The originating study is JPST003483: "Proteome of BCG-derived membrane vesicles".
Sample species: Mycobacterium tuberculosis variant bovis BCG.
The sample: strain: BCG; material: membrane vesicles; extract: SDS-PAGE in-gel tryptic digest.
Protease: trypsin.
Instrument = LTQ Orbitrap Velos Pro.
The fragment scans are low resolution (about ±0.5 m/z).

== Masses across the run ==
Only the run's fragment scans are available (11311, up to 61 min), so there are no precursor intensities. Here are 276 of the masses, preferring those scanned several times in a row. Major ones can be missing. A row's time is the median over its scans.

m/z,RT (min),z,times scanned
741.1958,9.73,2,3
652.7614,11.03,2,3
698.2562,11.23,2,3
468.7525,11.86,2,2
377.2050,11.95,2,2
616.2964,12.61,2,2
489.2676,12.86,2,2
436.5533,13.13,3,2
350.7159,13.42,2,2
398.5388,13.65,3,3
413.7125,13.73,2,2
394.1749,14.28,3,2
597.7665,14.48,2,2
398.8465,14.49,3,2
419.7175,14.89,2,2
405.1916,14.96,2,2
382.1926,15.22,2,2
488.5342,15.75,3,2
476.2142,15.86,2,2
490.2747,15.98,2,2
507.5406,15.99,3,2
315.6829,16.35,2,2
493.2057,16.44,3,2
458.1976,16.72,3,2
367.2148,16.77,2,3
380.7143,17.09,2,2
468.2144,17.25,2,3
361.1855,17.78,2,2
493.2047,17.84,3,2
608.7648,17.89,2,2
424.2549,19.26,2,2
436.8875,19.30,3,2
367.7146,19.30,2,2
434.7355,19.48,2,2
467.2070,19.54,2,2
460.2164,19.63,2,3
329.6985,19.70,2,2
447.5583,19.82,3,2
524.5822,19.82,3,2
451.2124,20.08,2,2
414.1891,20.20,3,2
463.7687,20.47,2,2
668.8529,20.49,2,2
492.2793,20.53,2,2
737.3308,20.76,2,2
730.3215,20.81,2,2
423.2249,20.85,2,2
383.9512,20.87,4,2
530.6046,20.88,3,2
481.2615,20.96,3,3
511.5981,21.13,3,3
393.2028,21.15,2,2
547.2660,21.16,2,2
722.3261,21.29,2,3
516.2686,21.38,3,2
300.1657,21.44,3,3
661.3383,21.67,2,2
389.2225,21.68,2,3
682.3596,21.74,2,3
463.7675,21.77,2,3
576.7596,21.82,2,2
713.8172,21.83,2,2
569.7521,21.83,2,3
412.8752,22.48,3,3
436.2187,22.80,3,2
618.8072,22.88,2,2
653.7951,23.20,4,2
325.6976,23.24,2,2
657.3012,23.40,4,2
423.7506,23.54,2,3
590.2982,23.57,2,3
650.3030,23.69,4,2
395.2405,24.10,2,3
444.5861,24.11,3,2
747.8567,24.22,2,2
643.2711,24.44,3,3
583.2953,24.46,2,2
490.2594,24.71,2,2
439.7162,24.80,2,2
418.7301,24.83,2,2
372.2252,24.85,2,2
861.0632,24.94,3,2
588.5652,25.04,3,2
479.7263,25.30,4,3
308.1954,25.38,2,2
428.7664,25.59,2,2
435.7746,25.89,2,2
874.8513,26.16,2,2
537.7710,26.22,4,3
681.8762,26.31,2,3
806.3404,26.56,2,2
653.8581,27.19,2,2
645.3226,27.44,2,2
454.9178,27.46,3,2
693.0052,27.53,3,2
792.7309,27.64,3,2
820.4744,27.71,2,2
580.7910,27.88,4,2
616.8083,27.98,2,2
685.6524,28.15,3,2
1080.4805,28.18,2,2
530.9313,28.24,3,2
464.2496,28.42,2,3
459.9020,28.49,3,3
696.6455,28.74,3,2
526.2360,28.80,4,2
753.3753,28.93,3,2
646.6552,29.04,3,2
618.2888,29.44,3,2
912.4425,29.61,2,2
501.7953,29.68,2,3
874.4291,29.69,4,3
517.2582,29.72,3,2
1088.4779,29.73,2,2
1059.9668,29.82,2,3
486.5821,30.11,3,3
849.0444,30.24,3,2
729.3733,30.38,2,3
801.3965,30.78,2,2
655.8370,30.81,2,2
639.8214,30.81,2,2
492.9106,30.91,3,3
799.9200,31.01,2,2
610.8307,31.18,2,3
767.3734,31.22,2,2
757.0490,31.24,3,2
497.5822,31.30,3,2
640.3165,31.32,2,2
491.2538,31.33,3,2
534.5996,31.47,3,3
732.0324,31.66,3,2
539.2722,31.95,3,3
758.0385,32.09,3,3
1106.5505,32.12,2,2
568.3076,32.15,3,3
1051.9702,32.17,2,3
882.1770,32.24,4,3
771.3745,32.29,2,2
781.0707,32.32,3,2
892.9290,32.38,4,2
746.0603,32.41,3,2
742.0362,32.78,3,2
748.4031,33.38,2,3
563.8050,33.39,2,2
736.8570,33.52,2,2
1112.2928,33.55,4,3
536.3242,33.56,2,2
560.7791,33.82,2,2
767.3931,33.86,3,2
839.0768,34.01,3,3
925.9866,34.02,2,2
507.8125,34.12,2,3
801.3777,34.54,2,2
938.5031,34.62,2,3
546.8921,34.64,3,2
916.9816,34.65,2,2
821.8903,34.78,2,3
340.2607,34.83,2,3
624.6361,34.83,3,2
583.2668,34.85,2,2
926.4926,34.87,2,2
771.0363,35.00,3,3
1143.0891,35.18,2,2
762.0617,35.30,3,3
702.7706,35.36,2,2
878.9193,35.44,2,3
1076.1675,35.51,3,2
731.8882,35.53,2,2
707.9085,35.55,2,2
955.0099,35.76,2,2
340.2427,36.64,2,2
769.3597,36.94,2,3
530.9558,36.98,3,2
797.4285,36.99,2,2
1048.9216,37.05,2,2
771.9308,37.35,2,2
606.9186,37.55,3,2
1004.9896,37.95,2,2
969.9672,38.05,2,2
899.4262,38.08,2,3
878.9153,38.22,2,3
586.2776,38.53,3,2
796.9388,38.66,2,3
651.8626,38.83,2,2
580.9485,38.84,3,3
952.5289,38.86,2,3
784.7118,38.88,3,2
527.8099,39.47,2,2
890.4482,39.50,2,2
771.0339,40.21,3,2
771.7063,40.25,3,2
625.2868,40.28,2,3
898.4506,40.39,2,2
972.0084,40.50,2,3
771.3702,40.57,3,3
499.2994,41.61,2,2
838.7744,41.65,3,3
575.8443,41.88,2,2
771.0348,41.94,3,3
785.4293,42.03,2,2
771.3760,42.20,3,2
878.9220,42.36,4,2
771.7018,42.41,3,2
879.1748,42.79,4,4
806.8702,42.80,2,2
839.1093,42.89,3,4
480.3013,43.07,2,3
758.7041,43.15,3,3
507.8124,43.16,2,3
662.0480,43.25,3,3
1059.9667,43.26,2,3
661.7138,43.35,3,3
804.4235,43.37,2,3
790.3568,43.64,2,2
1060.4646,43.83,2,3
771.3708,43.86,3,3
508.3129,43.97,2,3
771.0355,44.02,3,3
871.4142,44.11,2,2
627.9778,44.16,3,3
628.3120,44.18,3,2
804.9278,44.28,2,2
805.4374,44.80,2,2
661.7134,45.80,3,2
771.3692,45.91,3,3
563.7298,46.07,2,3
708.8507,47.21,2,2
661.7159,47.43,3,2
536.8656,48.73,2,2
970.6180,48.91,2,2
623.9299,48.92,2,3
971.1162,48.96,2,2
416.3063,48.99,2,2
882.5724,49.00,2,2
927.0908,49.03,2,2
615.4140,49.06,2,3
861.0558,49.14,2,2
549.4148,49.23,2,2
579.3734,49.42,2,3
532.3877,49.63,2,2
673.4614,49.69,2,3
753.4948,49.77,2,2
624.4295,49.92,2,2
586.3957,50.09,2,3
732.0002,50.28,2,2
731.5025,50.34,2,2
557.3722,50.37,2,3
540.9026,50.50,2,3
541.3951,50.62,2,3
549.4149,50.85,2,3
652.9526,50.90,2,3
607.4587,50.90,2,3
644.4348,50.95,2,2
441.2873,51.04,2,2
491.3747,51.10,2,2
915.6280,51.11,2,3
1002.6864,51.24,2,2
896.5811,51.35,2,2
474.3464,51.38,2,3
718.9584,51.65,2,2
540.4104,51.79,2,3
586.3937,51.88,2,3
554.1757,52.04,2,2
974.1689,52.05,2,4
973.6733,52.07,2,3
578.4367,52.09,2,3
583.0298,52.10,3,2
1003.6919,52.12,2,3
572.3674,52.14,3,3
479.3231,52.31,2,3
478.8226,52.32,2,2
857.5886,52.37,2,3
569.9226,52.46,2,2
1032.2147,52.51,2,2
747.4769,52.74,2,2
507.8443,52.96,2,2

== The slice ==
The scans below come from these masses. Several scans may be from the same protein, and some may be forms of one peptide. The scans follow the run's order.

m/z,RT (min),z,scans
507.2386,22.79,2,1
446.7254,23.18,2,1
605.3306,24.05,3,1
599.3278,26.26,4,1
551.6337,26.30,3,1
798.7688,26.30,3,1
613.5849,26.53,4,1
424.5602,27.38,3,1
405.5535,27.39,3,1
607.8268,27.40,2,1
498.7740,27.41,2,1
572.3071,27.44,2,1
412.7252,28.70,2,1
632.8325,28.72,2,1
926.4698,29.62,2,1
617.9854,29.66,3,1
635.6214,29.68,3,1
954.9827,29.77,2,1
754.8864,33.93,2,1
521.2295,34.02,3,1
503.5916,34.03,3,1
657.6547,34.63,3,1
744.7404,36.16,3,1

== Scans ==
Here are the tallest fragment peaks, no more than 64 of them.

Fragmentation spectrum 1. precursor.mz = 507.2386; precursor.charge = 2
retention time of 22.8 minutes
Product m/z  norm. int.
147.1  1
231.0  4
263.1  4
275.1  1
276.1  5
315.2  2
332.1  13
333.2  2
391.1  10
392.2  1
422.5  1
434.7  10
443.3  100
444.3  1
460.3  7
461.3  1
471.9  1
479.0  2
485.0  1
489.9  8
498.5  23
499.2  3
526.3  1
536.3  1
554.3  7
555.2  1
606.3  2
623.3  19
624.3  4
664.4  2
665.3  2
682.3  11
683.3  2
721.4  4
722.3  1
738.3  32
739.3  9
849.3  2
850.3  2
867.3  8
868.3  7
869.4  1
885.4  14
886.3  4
Ion assignments: 147.1 -> y_1 +K | 332.1 -> y_3 +GQ | 460.3 -> y_4 +Q | 623.3 -> y_5 +Y | 738.3 -> y_6 +D | 885.4 -> y_7 +F | 443.3 -> y_7^2+ | 276.1 -> b_3 +GAF | 391.1 -> b_4 +D | 554.3 -> b_5 +Y | 682.3 -> b_6 +Q | 739.3 -> b_7 +G | 867.3 -> b_8 +Q | 665.3 -> b_6-NH3 | 850.3 -> b_8-NH3 | 498.5 -> p-H2O^2+ | 392.2 -> b_4 isotope | 461.3 -> y_4 isotope | 555.2 -> b_5 isotope | 624.3 -> y_5 isotope | 683.3 -> b_6 isotope | 886.3 -> y_7 isotope
Putative IDs:
* GAFDYQGQK 99%

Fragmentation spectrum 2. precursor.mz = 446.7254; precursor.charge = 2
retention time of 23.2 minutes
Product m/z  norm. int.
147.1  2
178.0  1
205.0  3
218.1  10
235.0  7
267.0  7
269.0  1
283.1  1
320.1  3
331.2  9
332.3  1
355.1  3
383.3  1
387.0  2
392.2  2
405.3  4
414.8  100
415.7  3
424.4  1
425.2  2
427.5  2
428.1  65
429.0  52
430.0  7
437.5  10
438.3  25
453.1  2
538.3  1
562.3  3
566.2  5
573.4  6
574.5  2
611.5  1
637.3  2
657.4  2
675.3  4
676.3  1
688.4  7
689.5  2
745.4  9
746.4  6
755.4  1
Ion assignments: 147.1 -> y_1 +K | 218.1 -> y_2 +A | 331.2 -> y_3 +L | 573.4 -> y_5 +EL | 688.4 -> y_6 +D | 745.4 -> y_7 +G | 205.0 -> b_2 +M[+15.9949]G | 320.1 -> b_3 +D | 562.3 -> b_5 +EL | 675.3 -> b_6 +L | 746.4 -> b_7 +A | 437.5 -> p-H2O^2+ | 574.5 -> y_5 isotope | 676.3 -> b_6 isotope | 689.5 -> y_6 isotope
Putative IDs:
* M[+15.9949]GDELLAK 99%

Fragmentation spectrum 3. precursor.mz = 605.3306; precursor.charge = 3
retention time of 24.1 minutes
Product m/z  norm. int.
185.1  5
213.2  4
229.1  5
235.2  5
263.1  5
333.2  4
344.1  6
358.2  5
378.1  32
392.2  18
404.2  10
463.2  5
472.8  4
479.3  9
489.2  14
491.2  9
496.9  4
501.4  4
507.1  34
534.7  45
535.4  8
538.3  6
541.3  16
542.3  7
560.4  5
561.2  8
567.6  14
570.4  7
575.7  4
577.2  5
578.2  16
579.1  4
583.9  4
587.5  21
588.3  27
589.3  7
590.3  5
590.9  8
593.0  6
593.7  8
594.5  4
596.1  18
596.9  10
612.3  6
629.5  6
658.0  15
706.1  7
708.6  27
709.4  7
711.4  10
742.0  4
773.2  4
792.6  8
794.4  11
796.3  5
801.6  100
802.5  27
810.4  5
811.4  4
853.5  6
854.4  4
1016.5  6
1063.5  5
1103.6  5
Ion assignments: 333.2 -> y_3 +SAR | 404.2 -> y_4 +A | 541.3 -> y_5 +H | 612.3 -> y_6 +A | 711.4 -> y_7 +V | 810.4 -> y_8 +V | 479.3 -> y_9^2+ +F | 629.5 -> y_12^2+ +GKD | 658.0 -> y_13^2+ +G | 708.6 -> y_14^2+ +T | 801.6 -> y_16^2+ +GE | 534.7 -> y_16^3+ | 567.6 -> y_17^3+ +V | 213.2 -> b_2 +LV | 1103.6 -> b_11 | 706.1 -> b_14^2+ +VAH | 229.1 -> y_2-NH3 | 185.1 -> a_2 | 792.6 -> y_16-H2O^2+ or y_8-H2O | 542.3 -> y_5 isotope
Putative IDs:
* LVGETGGKDFVVAHASAR 90%

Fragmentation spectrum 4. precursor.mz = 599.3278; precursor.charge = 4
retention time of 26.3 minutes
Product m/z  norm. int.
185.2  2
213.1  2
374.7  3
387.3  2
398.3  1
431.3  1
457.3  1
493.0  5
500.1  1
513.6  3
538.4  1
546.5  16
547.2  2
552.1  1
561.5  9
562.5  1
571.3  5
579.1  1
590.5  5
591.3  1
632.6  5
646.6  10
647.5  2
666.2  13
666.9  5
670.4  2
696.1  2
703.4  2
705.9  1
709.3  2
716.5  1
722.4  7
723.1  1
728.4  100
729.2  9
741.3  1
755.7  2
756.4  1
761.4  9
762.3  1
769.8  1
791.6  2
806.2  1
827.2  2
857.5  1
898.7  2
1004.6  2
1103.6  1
Against scan 3, the neutral mass is about 580.31 Da heavier. Recurring here: that scan's b_2. Shifted by that mass, divided by the ion's charge: scan 3's y_16^3+ to 728.4 (y_21^3+ here), y_17^3+ to 761.4 (y_22^3+ here).
Ion assignments: 387.3 -> y_3 +VLR | 493.0 -> y_9^2+ | 561.5 -> y_10^2+ +H | 646.6 -> y_12^2+ +VA | 513.6 -> y_14^3+ +FV | 827.2 -> y_15^2+ +D | 632.6 -> y_18^3+ +GGK | 666.2 -> y_19^3+ +T | 728.4 -> y_21^3+ +GE | 761.4 -> y_22^3+ +V | 213.1 -> b_2 +LV | 185.2 -> a_2
Putative IDs:
* LVGETGGKDFVVAHASARPDVLR 99%

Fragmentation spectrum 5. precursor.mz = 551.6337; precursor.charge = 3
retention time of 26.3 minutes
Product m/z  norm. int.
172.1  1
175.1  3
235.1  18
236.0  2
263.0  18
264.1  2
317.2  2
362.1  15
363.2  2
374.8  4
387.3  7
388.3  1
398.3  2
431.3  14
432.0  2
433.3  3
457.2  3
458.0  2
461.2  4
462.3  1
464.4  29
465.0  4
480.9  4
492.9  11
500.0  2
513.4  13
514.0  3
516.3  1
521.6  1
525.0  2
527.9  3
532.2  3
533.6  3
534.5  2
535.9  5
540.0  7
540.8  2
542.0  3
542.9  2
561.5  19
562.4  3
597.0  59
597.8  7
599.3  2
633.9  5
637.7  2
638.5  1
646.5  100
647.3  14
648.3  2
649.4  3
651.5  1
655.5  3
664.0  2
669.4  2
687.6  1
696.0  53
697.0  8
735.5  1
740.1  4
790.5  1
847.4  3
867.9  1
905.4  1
Against scan 4, the neutral mass is about 741.40 Da lighter. The peaks in common include that scan's y_3, y_9^2+, y_10^2+, y_12^2+ and y_14^3+.
Ion assignments: 175.1 -> y_1 +R | 387.3 -> y_3 +VL | 457.2 -> y_8^2+ | 492.9 -> y_9^2+ +A | 561.5 -> y_10^2+ +H | 597.0 -> y_11^2+ +A | 646.5 -> y_12^2+ +V | 431.3 -> y_12^3+ | 696.0 -> y_13^2+ +V | 464.4 -> y_13^3+ | 513.4 -> y_14^3+ +F | 263.0 -> b_2 +DF | 362.1 -> b_3 +V | 461.2 -> b_4 +V | 532.2 -> b_5 +A | 669.4 -> b_6 +H | 527.9 -> b_10^2+ | 633.9 -> b_12^2+ +PD | 740.1 -> b_14^2+ +VL | 235.1 -> a_2 | 363.2 -> b_3 isotope | 388.3 -> y_3 isotope | 462.3 -> b_4 isotope
Putative IDs:
* DFVVAHASARPDVLR 99%

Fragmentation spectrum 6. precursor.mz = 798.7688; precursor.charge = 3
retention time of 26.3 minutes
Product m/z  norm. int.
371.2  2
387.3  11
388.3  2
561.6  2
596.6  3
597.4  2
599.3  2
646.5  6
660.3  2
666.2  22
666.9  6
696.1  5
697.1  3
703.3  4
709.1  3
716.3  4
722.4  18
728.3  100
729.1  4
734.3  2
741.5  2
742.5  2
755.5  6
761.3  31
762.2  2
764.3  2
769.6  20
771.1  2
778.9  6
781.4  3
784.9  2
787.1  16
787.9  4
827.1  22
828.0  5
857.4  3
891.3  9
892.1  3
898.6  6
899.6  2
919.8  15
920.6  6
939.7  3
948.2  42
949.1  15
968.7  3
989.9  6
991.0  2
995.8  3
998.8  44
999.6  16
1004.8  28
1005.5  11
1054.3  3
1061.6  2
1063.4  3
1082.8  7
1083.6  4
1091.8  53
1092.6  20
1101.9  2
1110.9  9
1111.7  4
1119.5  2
Same neutral mass as scan 4, at another charge and at about the same time. Shared peaks include scan 4's y_3, y_12^2+, y_15^2+, y_19^3+, y_21^3+ and y_22^3+.
Ion assignments: 387.3 -> y_3 +VLR | 755.5 -> y_6 +RPD | 646.5 -> y_12^2+ | 696.1 -> y_13^2+ +V | 769.6 -> y_14^2+ +F | 827.1 -> y_15^2+ +D | 891.3 -> y_16^2+ +K | 919.8 -> y_17^2+ +G | 948.2 -> y_18^2+ +G | 998.8 -> y_19^2+ +T | 666.2 -> y_19^3+ | 1063.4 -> y_20^2+ +E | 1091.8 -> y_21^2+ +G | 728.3 -> y_21^3+ | 761.3 -> y_22^3+ +V | 857.4 -> b_9 | 741.5 -> b_15^2+ | 898.6 -> b_18^2+ +SAR | 1110.9 -> b_22^2+ | 1004.8 -> b_20^2+ or b_10 | 388.3 -> y_3 isotope
Putative IDs:
* LVGETGGKDFVVAHASARPDVLR 99%

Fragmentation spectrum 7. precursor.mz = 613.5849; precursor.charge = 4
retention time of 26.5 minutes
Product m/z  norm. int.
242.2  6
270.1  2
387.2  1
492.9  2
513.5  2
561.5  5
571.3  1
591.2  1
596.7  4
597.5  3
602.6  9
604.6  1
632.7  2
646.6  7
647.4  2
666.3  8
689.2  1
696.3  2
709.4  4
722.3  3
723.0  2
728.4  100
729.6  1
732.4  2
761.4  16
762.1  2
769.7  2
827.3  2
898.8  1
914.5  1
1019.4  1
Ion assignments: 492.9 -> y_9^2+ | 561.5 -> y_10^2+ +H | 596.7 -> y_11^2+ +A | 646.6 -> y_12^2+ +V | 632.7 -> y_18^3+ | 709.4 -> y_20^3+ +ET | 728.4 -> y_21^3+ +G | 242.2 -> a_2 | 666.3 -> b_13^2+ or y_19^3+
Putative IDs:
* [+57.0215]-LVGETGGKDFVVAHASARPDVLR 50%
* LVGETGGK[+57.0215]DFVVAHASARPDVLR 10%
* LVGE[+57.0215]TGGKDFVVAHASARPDVLR 5%

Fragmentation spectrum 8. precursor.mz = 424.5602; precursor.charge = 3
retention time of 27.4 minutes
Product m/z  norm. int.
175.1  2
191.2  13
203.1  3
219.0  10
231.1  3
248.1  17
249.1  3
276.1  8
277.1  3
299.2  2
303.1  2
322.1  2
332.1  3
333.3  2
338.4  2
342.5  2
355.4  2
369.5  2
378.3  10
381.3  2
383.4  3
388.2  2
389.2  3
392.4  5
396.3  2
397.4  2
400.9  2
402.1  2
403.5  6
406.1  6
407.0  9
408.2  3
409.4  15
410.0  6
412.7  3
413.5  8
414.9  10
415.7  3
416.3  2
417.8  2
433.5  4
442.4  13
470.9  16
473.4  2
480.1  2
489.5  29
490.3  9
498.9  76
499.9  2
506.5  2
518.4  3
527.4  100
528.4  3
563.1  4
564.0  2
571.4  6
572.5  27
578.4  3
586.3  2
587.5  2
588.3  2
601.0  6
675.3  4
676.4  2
Ion assignments: 489.5 -> y_3 +WQR | 675.3 -> y_5 +SV | 407.0 -> y_6^2+ +H | 442.4 -> y_7^2+ +A | 498.9 -> y_8^2+ +I | 572.5 -> y_9^2+ +F | 276.1 -> b_2 +[+57.0215]-AF | 389.2 -> b_3 +I | 248.1 -> a_2 | 490.3 -> y_3 isotope | 676.4 -> y_5 isotope
Putative IDs:
* [+57.0215]-AFIAHSVWQR 50%
* AFIAH[+57.0215]SVWQR 10%

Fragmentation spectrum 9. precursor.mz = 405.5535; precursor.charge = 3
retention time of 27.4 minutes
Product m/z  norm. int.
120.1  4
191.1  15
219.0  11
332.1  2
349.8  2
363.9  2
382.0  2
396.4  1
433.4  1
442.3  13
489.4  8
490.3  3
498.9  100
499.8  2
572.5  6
Ion assignments: 442.3 -> y_7^2+ | 498.9 -> y_8^2+ +I | 572.5 -> y_9^2+ +F | 219.0 -> b_2 +AF | 332.1 -> b_3 +I | 191.1 -> a_2 | 489.4 -> y_3 or y_8-H2O^2+ | 120.1 -> F immonium
Putative IDs:
* AFIAHSVWQR 90%

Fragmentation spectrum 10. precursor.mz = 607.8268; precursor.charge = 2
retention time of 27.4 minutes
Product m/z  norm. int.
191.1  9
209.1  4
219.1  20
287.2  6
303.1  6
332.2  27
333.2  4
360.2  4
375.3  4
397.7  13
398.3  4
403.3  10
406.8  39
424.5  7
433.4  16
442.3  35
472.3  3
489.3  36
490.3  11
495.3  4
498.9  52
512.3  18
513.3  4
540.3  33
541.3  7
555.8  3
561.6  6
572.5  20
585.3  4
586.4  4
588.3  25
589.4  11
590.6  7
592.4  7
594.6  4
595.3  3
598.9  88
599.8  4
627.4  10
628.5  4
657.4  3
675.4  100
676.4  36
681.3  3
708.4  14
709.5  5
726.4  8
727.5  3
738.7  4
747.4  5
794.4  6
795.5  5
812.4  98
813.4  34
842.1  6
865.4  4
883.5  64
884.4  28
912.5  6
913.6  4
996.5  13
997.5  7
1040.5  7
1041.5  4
Same neutral mass as scan 9, at another charge and at about the same time. Shared peaks include scan 9's b_2, b_3, y_7^2+, y_8^2+ and y_9^2+.
Ion assignments: 303.1 -> y_2 +QR | 489.3 -> y_3 +W | 588.3 -> y_4 +V | 675.4 -> y_5 +S | 812.4 -> y_6 +H | 406.8 -> y_6^2+ | 883.5 -> y_7 +A | 442.3 -> y_7^2+ | 996.5 -> y_8 +I | 498.9 -> y_8^2+ | 572.5 -> y_9^2+ +F | 219.1 -> b_2 +AF | 332.2 -> b_3 +I | 403.3 -> b_4 +A | 540.3 -> b_5 +H | 627.4 -> b_6 +S | 726.4 -> b_7 +V | 912.5 -> b_8 +W | 1040.5 -> b_9 +Q | 657.4 -> y_5-H2O | 794.4 -> y_6-H2O | 397.7 -> y_6-H2O^2+ | 865.4 -> y_7-H2O | 433.4 -> y_7-H2O^2+ | 708.4 -> b_7-H2O | 191.1 -> a_2 | 375.3 -> a_4 | 598.9 -> p-H2O^2+ | 490.3 -> y_3 isotope | 541.3 -> b_5 isotope | 589.4 -> y_4 isotope | 628.5 -> b_6 isotope | 676.4 -> y_5 isotope | 709.5 -> b_7-H2O isotope | 727.5 -> b_7 isotope | 813.4 -> y_6 isotope | 884.4 -> y_7 isotope | 913.6 -> b_8 isotope | 997.5 -> y_8 isotope | 1041.5 -> b_9 isotope
Putative IDs:
* AFIAHSVWQR 99%

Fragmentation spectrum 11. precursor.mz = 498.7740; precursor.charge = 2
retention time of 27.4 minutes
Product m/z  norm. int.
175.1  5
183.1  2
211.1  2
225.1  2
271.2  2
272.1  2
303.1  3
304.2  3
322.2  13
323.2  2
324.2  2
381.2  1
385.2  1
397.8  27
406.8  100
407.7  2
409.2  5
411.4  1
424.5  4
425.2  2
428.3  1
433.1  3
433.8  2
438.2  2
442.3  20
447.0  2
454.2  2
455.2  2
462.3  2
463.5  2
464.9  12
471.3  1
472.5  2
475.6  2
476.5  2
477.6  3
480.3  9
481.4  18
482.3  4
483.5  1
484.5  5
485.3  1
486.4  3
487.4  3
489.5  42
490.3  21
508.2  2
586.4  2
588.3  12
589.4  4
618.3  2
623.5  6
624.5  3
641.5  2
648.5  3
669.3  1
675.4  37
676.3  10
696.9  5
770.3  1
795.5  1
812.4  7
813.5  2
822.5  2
Relative to scan 10, this peptide measures about 218.11 Da lighter. Recurring here: that scan's y_2, y_4, y_5, y_6, y_6^2+ and y_7^2+. Shifted by that mass: scan 10's b_5 to 322.2 (b_3 here), b_6 to 409.2 (b_4 here), b_7 to 508.2 (b_5 here), b_9 to 822.5 (b_7 here).
Ion assignments: 175.1 -> y_1 +R | 303.1 -> y_2 +Q | 588.3 -> y_4 +VW | 675.4 -> y_5 +S | 812.4 -> y_6 +H | 406.8 -> y_6^2+ | 442.3 -> y_7^2+ +A | 322.2 -> b_3 +IAH | 409.2 -> b_4 +S | 508.2 -> b_5 +V | 822.5 -> b_7 +WQ | 397.8 -> y_6-H2O^2+ | 304.2 -> b_3-H2O | 480.3 -> a_5 | 489.5 -> p-H2O^2+ | 589.4 -> y_4 isotope | 813.5 -> y_6 isotope
Putative IDs:
* IAHSVWQR 99%

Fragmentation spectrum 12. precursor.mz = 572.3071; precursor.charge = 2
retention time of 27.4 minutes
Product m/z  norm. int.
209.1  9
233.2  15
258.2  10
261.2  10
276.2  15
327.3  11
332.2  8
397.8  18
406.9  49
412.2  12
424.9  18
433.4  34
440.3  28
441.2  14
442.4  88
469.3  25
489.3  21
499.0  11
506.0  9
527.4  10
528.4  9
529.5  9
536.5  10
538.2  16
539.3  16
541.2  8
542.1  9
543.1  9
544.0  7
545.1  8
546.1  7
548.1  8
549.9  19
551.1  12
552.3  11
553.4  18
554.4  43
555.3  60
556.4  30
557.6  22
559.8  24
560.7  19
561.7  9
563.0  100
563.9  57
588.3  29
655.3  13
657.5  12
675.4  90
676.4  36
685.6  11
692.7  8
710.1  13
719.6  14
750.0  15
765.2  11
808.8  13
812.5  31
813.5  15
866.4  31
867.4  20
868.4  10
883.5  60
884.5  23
Against scan 9, this peptide measures about 71.04 Da lighter. Recurring here: that scan's y_7^2+ and y_8^2+. Moved by the same mass: that scan's b_3 to 261.2 (b_2 here).
Ion assignments: 489.3 -> y_3 +WQR | 588.3 -> y_4 +V | 675.4 -> y_5 +S | 812.5 -> y_6 +H | 406.9 -> y_6^2+ | 883.5 -> y_7 +A | 442.4 -> y_7^2+ | 499.0 -> y_8^2+ +I | 261.2 -> b_2 +FI | 332.2 -> b_3 +A | 469.3 -> b_4 +H | 655.3 -> b_6 +SV | 233.2 -> a_2 | 563.0 -> p-H2O^2+ | 676.4 -> y_5 isotope | 813.5 -> y_6 isotope | 884.5 -> y_7 isotope
Putative IDs:
* FIAHSVWQR 99%

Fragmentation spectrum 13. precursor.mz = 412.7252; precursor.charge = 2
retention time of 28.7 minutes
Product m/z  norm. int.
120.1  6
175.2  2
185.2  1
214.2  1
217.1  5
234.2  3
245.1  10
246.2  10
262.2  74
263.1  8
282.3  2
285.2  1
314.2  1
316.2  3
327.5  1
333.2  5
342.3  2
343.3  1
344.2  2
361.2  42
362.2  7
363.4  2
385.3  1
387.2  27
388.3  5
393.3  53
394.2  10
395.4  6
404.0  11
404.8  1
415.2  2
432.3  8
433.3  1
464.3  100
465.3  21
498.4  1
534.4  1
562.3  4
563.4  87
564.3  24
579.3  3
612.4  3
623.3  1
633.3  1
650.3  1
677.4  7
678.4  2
Ion assignments: 175.2 -> y_1 +R | 246.2 -> y_2 +A | 393.3 -> y_3 +F | 464.3 -> y_4 +A | 563.4 -> y_5 +V | 282.3 -> y_5^2+ | 677.4 -> y_6 +N | 262.2 -> b_2 +FN | 361.2 -> b_3 +V | 432.3 -> b_4 +A | 579.3 -> b_5 +F | 245.1 -> b_2-NH3 | 344.2 -> b_3-NH3 | 562.3 -> b_5-NH3 | 234.2 -> a_2 | 333.2 -> a_3 | 404.0 -> p-H2O^2+ | 362.2 -> b_3 isotope | 394.2 -> y_3 isotope | 433.3 -> b_4 isotope | 465.3 -> y_4 isotope | 564.3 -> y_5 isotope | 678.4 -> y_6 isotope
Putative IDs:
* FNVAFAR 99%

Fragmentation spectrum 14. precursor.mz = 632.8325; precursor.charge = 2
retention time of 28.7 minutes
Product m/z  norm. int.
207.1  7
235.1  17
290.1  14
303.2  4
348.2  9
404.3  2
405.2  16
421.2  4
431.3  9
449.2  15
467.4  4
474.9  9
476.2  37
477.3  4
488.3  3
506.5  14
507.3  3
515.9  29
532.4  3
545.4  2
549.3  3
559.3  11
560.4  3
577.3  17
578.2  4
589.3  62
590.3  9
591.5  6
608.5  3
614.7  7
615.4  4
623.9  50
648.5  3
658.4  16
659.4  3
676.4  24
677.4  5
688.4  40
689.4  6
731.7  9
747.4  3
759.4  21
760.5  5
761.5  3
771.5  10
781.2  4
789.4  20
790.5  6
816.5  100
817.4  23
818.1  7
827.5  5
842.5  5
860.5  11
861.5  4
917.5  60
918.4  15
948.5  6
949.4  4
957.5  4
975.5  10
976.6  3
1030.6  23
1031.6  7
Ion assignments: 290.1 -> y_2 +DR | 405.2 -> y_3 +D | 476.2 -> y_4 +A | 589.3 -> y_5 +I | 688.4 -> y_6 +V | 759.4 -> y_7 +A | 816.5 -> y_8 +G | 917.5 -> y_9 +T | 1030.6 -> y_10 +L | 515.9 -> y_10^2+ | 235.1 -> b_2 +YA | 348.2 -> b_3 +L | 449.2 -> b_4 +T | 577.3 -> b_6 +GA | 676.4 -> b_7 +V | 789.4 -> b_8 +I | 860.5 -> b_9 +A | 975.5 -> b_10 +D | 431.3 -> b_4-H2O | 488.3 -> b_5-H2O | 559.3 -> b_6-H2O | 658.4 -> b_7-H2O | 771.5 -> b_8-H2O | 842.5 -> b_9-H2O | 957.5 -> b_10-H2O | 207.1 -> a_2 | 421.2 -> a_4 | 549.3 -> a_6 | 623.9 -> p-H2O^2+ | 477.3 -> y_4 isotope | 560.4 -> b_6-H2O isotope | 578.2 -> b_6 isotope | 590.3 -> y_5 isotope | 659.4 -> b_7-H2O isotope | 677.4 -> b_7 isotope | 689.4 -> y_6 isotope | 760.5 -> y_7 isotope | 790.5 -> b_8 isotope | 817.4 -> y_8 isotope | 861.5 -> b_9 isotope | 918.4 -> y_9 isotope | 976.6 -> b_10 isotope | 1031.6 -> y_10 isotope
Putative IDs:
* YALTGAVIADDR 99%

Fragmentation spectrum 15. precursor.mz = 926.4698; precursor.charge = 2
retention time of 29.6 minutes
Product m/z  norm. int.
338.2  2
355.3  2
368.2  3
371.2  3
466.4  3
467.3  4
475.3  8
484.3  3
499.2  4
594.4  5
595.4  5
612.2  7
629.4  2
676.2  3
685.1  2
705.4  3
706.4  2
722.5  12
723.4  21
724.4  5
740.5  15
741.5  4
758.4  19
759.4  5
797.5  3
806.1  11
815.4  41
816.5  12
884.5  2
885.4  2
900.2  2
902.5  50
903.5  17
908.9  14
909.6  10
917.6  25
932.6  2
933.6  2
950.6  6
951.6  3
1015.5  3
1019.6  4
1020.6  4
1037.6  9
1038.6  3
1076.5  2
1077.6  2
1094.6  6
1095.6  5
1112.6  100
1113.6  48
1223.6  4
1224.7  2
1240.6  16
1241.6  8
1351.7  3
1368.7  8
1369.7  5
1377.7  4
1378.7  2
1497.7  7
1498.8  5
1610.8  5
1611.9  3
Ion assignments: 475.3 -> y_3 +WNR | 758.4 -> y_6 +PGE | 815.4 -> y_7 +G | 902.5 -> y_8 +S | 1015.5 -> y_9 +I | 1112.6 -> y_10 +P | 1240.6 -> y_11 +Q | 1368.7 -> y_12 +Q | 685.1 -> y_12^2+ | 1497.7 -> y_13 +E | 1610.8 -> y_14 +L | 806.1 -> y_14^2+ | 355.3 -> b_3 +QIL | 484.3 -> b_4 +E | 740.5 -> b_6 +QQ | 950.6 -> b_8 +PI | 1037.6 -> b_9 +S | 1377.7 -> b_13 | 884.5 -> y_8-H2O | 1223.6 -> y_11-NH3 | 1351.7 -> y_12-NH3 | 338.2 -> b_3-NH3 | 466.4 -> b_4-H2O | 467.3 -> b_4-NH3 | 594.4 -> b_5-H2O | 595.4 -> b_5-NH3 | 722.5 -> b_6-H2O | 723.4 -> b_6-NH3 | 932.6 -> b_8-H2O | 933.6 -> b_8-NH3 | 1019.6 -> b_9-H2O | 1076.5 -> b_10-H2O | 1077.6 -> b_10-NH3 | 917.6 -> p-H2O^2+ | 724.4 -> b_6-NH3 isotope | 759.4 -> y_6 isotope | 816.5 -> y_7 isotope | 903.5 -> y_8 isotope | 951.6 -> b_8 isotope | 1038.6 -> b_9 isotope | 1113.6 -> y_10 isotope | 1224.7 -> y_11-NH3 isotope | 1241.6 -> y_11 isotope | 1369.7 -> y_12 isotope | 1378.7 -> b_13 isotope | 1498.8 -> y_13 isotope | 1611.9 -> y_14 isotope
Putative IDs:
* QILEQQPISGPGEWNR 99%

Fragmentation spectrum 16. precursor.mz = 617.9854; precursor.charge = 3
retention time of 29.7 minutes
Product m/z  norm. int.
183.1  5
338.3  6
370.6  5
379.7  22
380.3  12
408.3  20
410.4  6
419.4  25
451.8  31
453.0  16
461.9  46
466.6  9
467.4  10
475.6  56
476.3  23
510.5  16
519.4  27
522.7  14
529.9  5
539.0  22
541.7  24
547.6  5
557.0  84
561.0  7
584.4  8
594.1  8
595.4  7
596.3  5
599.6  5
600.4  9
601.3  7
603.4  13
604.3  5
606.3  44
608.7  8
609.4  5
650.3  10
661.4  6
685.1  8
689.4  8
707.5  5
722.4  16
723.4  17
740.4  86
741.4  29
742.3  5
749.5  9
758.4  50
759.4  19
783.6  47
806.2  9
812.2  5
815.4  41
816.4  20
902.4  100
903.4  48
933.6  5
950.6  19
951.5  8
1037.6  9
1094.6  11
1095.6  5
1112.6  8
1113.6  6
The same neutral mass as scan 15, in a different charge state and at about the same time. Shared peaks include scan 15's b_8, b_9, y_6, y_7, y_8, y_10, y_12^2+ and y_14^2+.
Ion assignments: 661.4 -> y_5 | 758.4 -> y_6 +P | 379.7 -> y_6^2+ | 815.4 -> y_7 +G | 408.3 -> y_7^2+ | 902.4 -> y_8 +S | 451.8 -> y_8^2+ | 1112.6 -> y_10 +PI | 557.0 -> y_10^2+ | 685.1 -> y_12^2+ +QQ | 749.5 -> y_13^2+ +E | 806.2 -> y_14^2+ +L | 740.4 -> b_6 | 419.4 -> b_7^2+ +P | 950.6 -> b_8 +I | 475.6 -> b_8^2+ | 1037.6 -> b_9 +S | 519.4 -> b_9^2+ | 1094.6 -> b_10 +G | 689.4 -> b_13^2+ +PGE | 722.4 -> b_6-H2O | 723.4 -> b_6-NH3 | 933.6 -> b_8-NH3 | 510.5 -> b_9-H2O^2+ | 539.0 -> b_10-H2O^2+ | 584.4 -> a_5 | 741.4 -> b_6 isotope | 759.4 -> y_6 isotope | 816.4 -> y_7 isotope | 903.4 -> y_8 isotope | 951.5 -> b_8 isotope | 1095.6 -> b_10 isotope | 1113.6 -> y_10 isotope
Putative IDs:
* QILEQQPISGPGEWNR 99%

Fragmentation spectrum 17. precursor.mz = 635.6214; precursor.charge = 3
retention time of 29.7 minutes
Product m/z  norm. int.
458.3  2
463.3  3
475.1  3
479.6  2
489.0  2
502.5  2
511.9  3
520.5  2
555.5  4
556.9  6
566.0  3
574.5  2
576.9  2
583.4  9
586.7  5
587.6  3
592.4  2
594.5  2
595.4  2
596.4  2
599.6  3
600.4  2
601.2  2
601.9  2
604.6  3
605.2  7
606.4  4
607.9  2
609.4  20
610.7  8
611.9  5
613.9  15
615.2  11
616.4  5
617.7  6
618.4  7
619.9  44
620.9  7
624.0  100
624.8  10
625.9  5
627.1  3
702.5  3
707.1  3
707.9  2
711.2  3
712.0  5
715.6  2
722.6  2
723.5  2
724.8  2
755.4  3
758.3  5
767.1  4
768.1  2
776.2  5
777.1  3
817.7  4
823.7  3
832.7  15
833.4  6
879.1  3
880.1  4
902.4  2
Ion assignments: -
Putative IDs: unknown

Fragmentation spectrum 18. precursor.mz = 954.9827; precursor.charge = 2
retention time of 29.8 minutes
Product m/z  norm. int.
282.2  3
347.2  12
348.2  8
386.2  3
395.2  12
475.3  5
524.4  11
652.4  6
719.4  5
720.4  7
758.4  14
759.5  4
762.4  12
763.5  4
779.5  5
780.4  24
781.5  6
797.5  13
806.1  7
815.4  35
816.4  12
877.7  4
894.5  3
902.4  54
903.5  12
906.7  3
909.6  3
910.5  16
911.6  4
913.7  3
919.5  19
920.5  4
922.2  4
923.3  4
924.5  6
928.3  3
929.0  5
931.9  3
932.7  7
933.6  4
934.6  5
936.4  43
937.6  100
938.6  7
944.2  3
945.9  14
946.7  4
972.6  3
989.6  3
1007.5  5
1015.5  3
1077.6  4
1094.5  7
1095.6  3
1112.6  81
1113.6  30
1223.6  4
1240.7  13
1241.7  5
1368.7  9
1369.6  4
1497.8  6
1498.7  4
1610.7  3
Ion assignments: 475.3 -> y_3 +WNR | 758.4 -> y_6 +PGE | 815.4 -> y_7 +G | 902.4 -> y_8 +S | 1015.5 -> y_9 +I | 1112.6 -> y_10 +P | 1240.7 -> y_11 +Q | 1368.7 -> y_12 +Q | 1497.8 -> y_13 +E | 1610.7 -> y_14 +L | 806.1 -> y_14^2+ | 797.5 -> b_6 | 894.5 -> b_7 +P | 1007.5 -> b_8 +I | 1223.6 -> y_11-NH3 | 282.2 -> b_2-NH3 | 395.2 -> b_3-NH3 | 524.4 -> b_4-NH3 | 652.4 -> b_5-NH3 | 779.5 -> b_6-H2O | 780.4 -> b_6-NH3 | 989.6 -> b_8-H2O | 1077.6 -> b_9-NH3 | 945.9 -> p-H2O^2+ | 759.5 -> y_6 isotope | 781.5 -> b_6-NH3 isotope | 816.4 -> y_7 isotope | 903.5 -> y_8 isotope | 1113.6 -> y_10 isotope | 1241.7 -> y_11 isotope | 1369.6 -> y_12 isotope | 1498.7 -> y_13 isotope
Putative IDs:
* [+57.0215]-QILEQQPISGPGEWNR 35%

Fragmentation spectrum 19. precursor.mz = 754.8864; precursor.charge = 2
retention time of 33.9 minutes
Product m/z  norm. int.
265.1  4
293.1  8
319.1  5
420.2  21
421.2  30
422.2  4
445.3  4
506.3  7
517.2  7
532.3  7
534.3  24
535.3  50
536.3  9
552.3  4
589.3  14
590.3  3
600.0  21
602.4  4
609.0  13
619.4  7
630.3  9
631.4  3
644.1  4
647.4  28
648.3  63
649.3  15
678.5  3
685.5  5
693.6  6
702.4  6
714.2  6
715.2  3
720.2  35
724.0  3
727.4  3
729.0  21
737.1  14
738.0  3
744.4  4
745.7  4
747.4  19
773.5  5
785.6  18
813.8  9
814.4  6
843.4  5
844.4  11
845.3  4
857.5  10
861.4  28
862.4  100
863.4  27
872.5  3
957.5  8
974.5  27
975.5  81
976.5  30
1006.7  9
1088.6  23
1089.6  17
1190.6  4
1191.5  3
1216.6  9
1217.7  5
Ion assignments: 319.1 -> y_3 +GSR | 420.2 -> y_4 +T | 535.3 -> y_5 +D | 648.3 -> y_6 +I | 747.4 -> y_7 +V | 862.4 -> y_8 +D | 975.5 -> y_9 +L | 1088.6 -> y_10 +I | 1216.6 -> y_11 +Q | 609.0 -> y_11^2+ | 293.1 -> b_2 +YE | 421.2 -> b_3 +Q | 534.3 -> b_4 +I | 647.4 -> b_5 +L | 861.4 -> b_7 +DV | 974.5 -> b_8 +I | 1089.6 -> b_9 +D | 1190.6 -> b_10 +T | 600.0 -> y_11-H2O^2+ | 744.4 -> b_6-H2O | 843.4 -> b_7-H2O | 265.1 -> a_2 | 506.3 -> a_4 | 619.4 -> a_5 | 630.3 -> b_5-NH3 or y_6-H2O | 844.4 -> b_7-NH3 or y_8-H2O | 422.2 -> b_3 isotope | 536.3 -> y_5 isotope | 649.3 -> y_6 isotope | 863.4 -> y_8 isotope | 976.5 -> y_9 isotope | 1191.5 -> b_10 isotope | 1217.7 -> y_11 isotope
Putative IDs:
* YEQILDVIDTGSR 99%

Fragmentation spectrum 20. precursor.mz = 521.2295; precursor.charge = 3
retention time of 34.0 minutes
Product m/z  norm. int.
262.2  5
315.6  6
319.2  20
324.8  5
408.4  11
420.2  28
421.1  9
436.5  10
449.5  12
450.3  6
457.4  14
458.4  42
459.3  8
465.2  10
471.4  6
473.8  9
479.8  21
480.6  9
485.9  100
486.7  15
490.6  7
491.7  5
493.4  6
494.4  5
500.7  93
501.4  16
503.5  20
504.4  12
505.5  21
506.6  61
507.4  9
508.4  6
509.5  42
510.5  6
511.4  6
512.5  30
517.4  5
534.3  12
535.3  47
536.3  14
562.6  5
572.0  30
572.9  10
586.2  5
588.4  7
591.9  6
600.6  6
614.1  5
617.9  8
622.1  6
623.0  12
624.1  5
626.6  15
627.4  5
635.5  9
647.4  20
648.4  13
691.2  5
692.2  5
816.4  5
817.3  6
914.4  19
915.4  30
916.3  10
Against scan 19, this peptide measures about 52.91 Da heavier. Shared peaks include scan 19's b_4, b_5, y_3, y_4 and y_5. Moved by the same mass, divided by the ion's charge: that scan's b_7 to 914.4, y_8 to 915.4, y_11^2+ to 635.5.
Ion assignments: 262.2 -> y_2 +SR | 319.2 -> y_3 +G | 420.2 -> y_4 +T | 535.3 -> y_5 +D | 324.8 -> y_6^2+ +I | 915.4 -> y_8 +D[+52.9115]V | 458.4 -> y_8^2+ | 635.5 -> y_11^2+ +QIL | 534.3 -> b_4 | 647.4 -> b_5 +L | 408.4 -> b_6^2+ +D[+52.9115] | 914.4 -> b_7 +V | 572.0 -> b_9^2+ +ID | 536.3 -> y_5 isotope | 916.3 -> y_8 isotope
Putative IDs:
* YEQILDVIDTGSR and an iron(III) ion in place of three protons (+52.911 Da), position not fixed by the fragments 90%

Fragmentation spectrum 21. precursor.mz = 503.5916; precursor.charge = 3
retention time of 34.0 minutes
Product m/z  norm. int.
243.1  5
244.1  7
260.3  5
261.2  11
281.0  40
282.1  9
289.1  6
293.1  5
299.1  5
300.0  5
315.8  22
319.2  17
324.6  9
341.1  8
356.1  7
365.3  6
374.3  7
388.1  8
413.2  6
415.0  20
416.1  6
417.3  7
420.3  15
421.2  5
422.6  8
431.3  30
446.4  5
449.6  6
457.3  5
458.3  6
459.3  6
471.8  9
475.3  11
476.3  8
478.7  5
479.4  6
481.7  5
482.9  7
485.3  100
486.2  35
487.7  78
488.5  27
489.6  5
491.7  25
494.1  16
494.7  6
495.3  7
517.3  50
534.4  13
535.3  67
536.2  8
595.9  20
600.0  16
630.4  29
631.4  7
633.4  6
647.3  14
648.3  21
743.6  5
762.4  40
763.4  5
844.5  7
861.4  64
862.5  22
The same neutral mass as scan 19, in a different charge state and at about the same time. Shared peaks include that scan's b_2, b_4, b_5, b_7, y_3, y_4, y_5 and y_6.
Ion assignments: 319.2 -> y_3 +GSR | 420.3 -> y_4 +T | 535.3 -> y_5 +D | 648.3 -> y_6 +I | 324.6 -> y_6^2+ | 374.3 -> y_7^2+ +V | 293.1 -> b_2 +YE | 534.4 -> b_4 +QI | 647.3 -> b_5 +L | 762.4 -> b_6 +D | 861.4 -> b_7 +V | 431.3 -> b_7^2+ | 487.7 -> b_8^2+ +I | 595.9 -> b_10^2+ +DT | 315.8 -> y_6-H2O^2+ | 600.0 -> y_11-H2O^2+ | 517.3 -> b_4-NH3 or y_5-H2O | 630.4 -> b_5-NH3 or y_6-H2O | 536.2 -> y_5 isotope | 763.4 -> b_6 isotope
Putative IDs:
* YEQILDVIDTGSR 99%

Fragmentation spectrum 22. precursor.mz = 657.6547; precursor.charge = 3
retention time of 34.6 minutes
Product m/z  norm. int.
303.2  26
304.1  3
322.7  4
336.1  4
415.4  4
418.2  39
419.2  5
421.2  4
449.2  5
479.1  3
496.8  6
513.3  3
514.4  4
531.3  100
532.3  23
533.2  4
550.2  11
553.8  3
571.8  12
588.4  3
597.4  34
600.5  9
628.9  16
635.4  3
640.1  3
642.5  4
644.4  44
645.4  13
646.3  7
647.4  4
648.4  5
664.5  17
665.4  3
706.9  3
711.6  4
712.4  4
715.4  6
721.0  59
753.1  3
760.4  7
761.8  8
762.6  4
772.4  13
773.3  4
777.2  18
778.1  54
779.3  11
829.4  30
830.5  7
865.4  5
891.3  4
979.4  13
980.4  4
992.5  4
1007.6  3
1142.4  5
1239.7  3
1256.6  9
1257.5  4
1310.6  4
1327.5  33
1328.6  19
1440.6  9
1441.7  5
Ion assignments: 303.2 -> y_2 +QR | 418.2 -> y_3 +D | 531.3 -> y_4 +I | 644.4 -> y_5 +L | 322.7 -> y_5^2+ | 715.4 -> y_6 +A | 772.4 -> y_7 +G | 829.4 -> y_8 +G | 415.4 -> y_8^2+ | 992.5 -> y_9 +Y | 496.8 -> y_9^2+ | 553.8 -> y_10^2+ +N | 597.4 -> y_11^2+ +S | 761.8 -> y_14^2+ +TDL | 336.1 -> b_3 +YGD | 449.2 -> b_4 +I | 550.2 -> b_5 +T | 865.4 -> b_8 +DLS | 979.4 -> b_9 +N | 1142.4 -> b_10 +Y | 571.8 -> b_10^2+ | 600.5 -> b_11^2+ +G | 1256.6 -> b_12 +G | 628.9 -> b_12^2+ | 1327.5 -> b_13 +A | 664.5 -> b_13^2+ | 1440.6 -> b_14 +L | 721.0 -> b_14^2+ | 777.2 -> b_15^2+ +I | 513.3 -> y_4-H2O | 760.4 -> b_7-H2O | 421.2 -> a_4 | 419.2 -> y_3 isotope | 645.4 -> y_5 isotope | 773.3 -> y_7 isotope | 830.5 -> y_8 isotope | 980.4 -> b_9 isotope | 1257.5 -> b_12 isotope | 1328.6 -> b_13 isotope | 1441.7 -> b_14 isotope
Putative IDs:
* YGDITDLSNYGGALIDQR 99%

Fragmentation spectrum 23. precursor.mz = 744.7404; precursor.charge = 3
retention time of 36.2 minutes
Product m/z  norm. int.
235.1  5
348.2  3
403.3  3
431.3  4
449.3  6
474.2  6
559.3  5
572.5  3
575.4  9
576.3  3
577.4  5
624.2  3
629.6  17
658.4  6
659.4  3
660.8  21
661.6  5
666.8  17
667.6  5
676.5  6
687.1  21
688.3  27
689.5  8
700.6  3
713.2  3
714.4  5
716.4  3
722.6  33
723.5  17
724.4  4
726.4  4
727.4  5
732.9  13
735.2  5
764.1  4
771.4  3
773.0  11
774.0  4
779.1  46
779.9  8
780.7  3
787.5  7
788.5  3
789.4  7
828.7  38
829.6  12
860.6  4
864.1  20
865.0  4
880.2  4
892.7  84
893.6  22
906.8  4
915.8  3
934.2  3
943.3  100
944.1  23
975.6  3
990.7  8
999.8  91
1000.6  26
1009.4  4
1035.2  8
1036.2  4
Compared with scan 14, this peptide measures about 967.55 Da heavier. Shared peaks include that scan's b_2, b_3, b_4, b_6, b_7, b_8, b_9 and b_10. Moved by the same mass, divided by the ion's charge: scan 14's y_10^2+ to 999.8 (y_19^2+ here).
Ion assignments: 403.3 -> y_3 +LDR | 474.2 -> y_4 +A | 575.4 -> y_5 +T | 787.5 -> y_7 +VL | 629.6 -> y_11^2+ | 687.1 -> y_12^2+ +D | 722.6 -> y_13^2+ +A | 779.1 -> y_14^2+ +I | 828.7 -> y_15^2+ +V | 864.1 -> y_16^2+ +A | 892.7 -> y_17^2+ +G | 943.3 -> y_18^2+ +T | 999.8 -> y_19^2+ +L | 666.8 -> y_19^3+ | 1035.2 -> y_20^2+ +A | 235.1 -> b_2 +YA | 348.2 -> b_3 +L | 449.3 -> b_4 +T | 577.4 -> b_6 +GA | 676.5 -> b_7 +V | 789.4 -> b_8 +I | 860.6 -> b_9 +A | 975.6 -> b_10 +D | 773.0 -> b_15^2+ | 880.2 -> b_17^2+ +LT | 915.8 -> b_18^2+ +A | 559.3 -> b_6-H2O | 658.4 -> b_7-H2O | 771.4 -> b_8-H2O | 688.3 -> y_6 or b_13^2+ | 576.3 -> y_5 isotope | 788.5 -> y_7 isotope
Putative IDs:
* YALTGAVIADDRQAVLTALDR 99%

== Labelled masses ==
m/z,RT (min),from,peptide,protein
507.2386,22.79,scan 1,GAFDYQGQK,rocA
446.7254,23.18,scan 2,M[+15.9949]GDELLAK,rocA
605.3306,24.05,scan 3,LVGETGGKDFVVAHASAR,rocA
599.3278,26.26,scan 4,LVGETGGKDFVVAHASARPDVLR,rocA
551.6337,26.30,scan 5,DFVVAHASARPDVLR,rocA
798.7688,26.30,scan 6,LVGETGGKDFVVAHASARPDVLR,rocA
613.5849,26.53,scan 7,[+57.0215]-LVGETGGKDFVVAHASARPDVLR (only a guess),"rocA, if the peptide is right"
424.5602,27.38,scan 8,[+57.0215]-AFIAHSVWQR (uncertain),"rocA, if the peptide is right"
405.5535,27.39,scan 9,AFIAHSVWQR,rocA
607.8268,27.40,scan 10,AFIAHSVWQR,rocA
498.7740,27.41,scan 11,IAHSVWQR,rocA
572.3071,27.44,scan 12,FIAHSVWQR,rocA
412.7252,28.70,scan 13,FNVAFAR,rocA
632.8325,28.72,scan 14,YALTGAVIADDR,rocA
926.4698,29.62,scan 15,QILEQQPISGPGEWNR,rocA
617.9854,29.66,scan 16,QILEQQPISGPGEWNR,rocA
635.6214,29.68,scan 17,unassigned,-
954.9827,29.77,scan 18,[+57.0215]-QILEQQPISGPGEWNR (only a guess),"rocA, if the peptide is right"
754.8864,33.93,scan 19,YEQILDVIDTGSR,rocA
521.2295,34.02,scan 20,YEQILDVIDTGSR + an iron(III) ion in place of three protons (+52.911 Da) (site open),rocA
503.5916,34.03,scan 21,YEQILDVIDTGSR,rocA
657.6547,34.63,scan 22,YGDITDLSNYGGALIDQR,rocA
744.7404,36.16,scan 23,YALTGAVIADDRQAVLTALDR,rocA

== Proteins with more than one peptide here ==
- Scans 1, 2, 3, 4, 5, 6, 9, 10, 11, 12, 13, 14, 15, 16, 19, 20, 21, 22 and 23: 14 peptides of L-glutamate gamma-semialdehyde dehydrogenase (rocA, O50443). These scans cover residues 151-173, 290-312, 318-326, 333-350, 356-373 and 441-474 of its 543 residues. Scans 7, 8 and 18 may belong here too.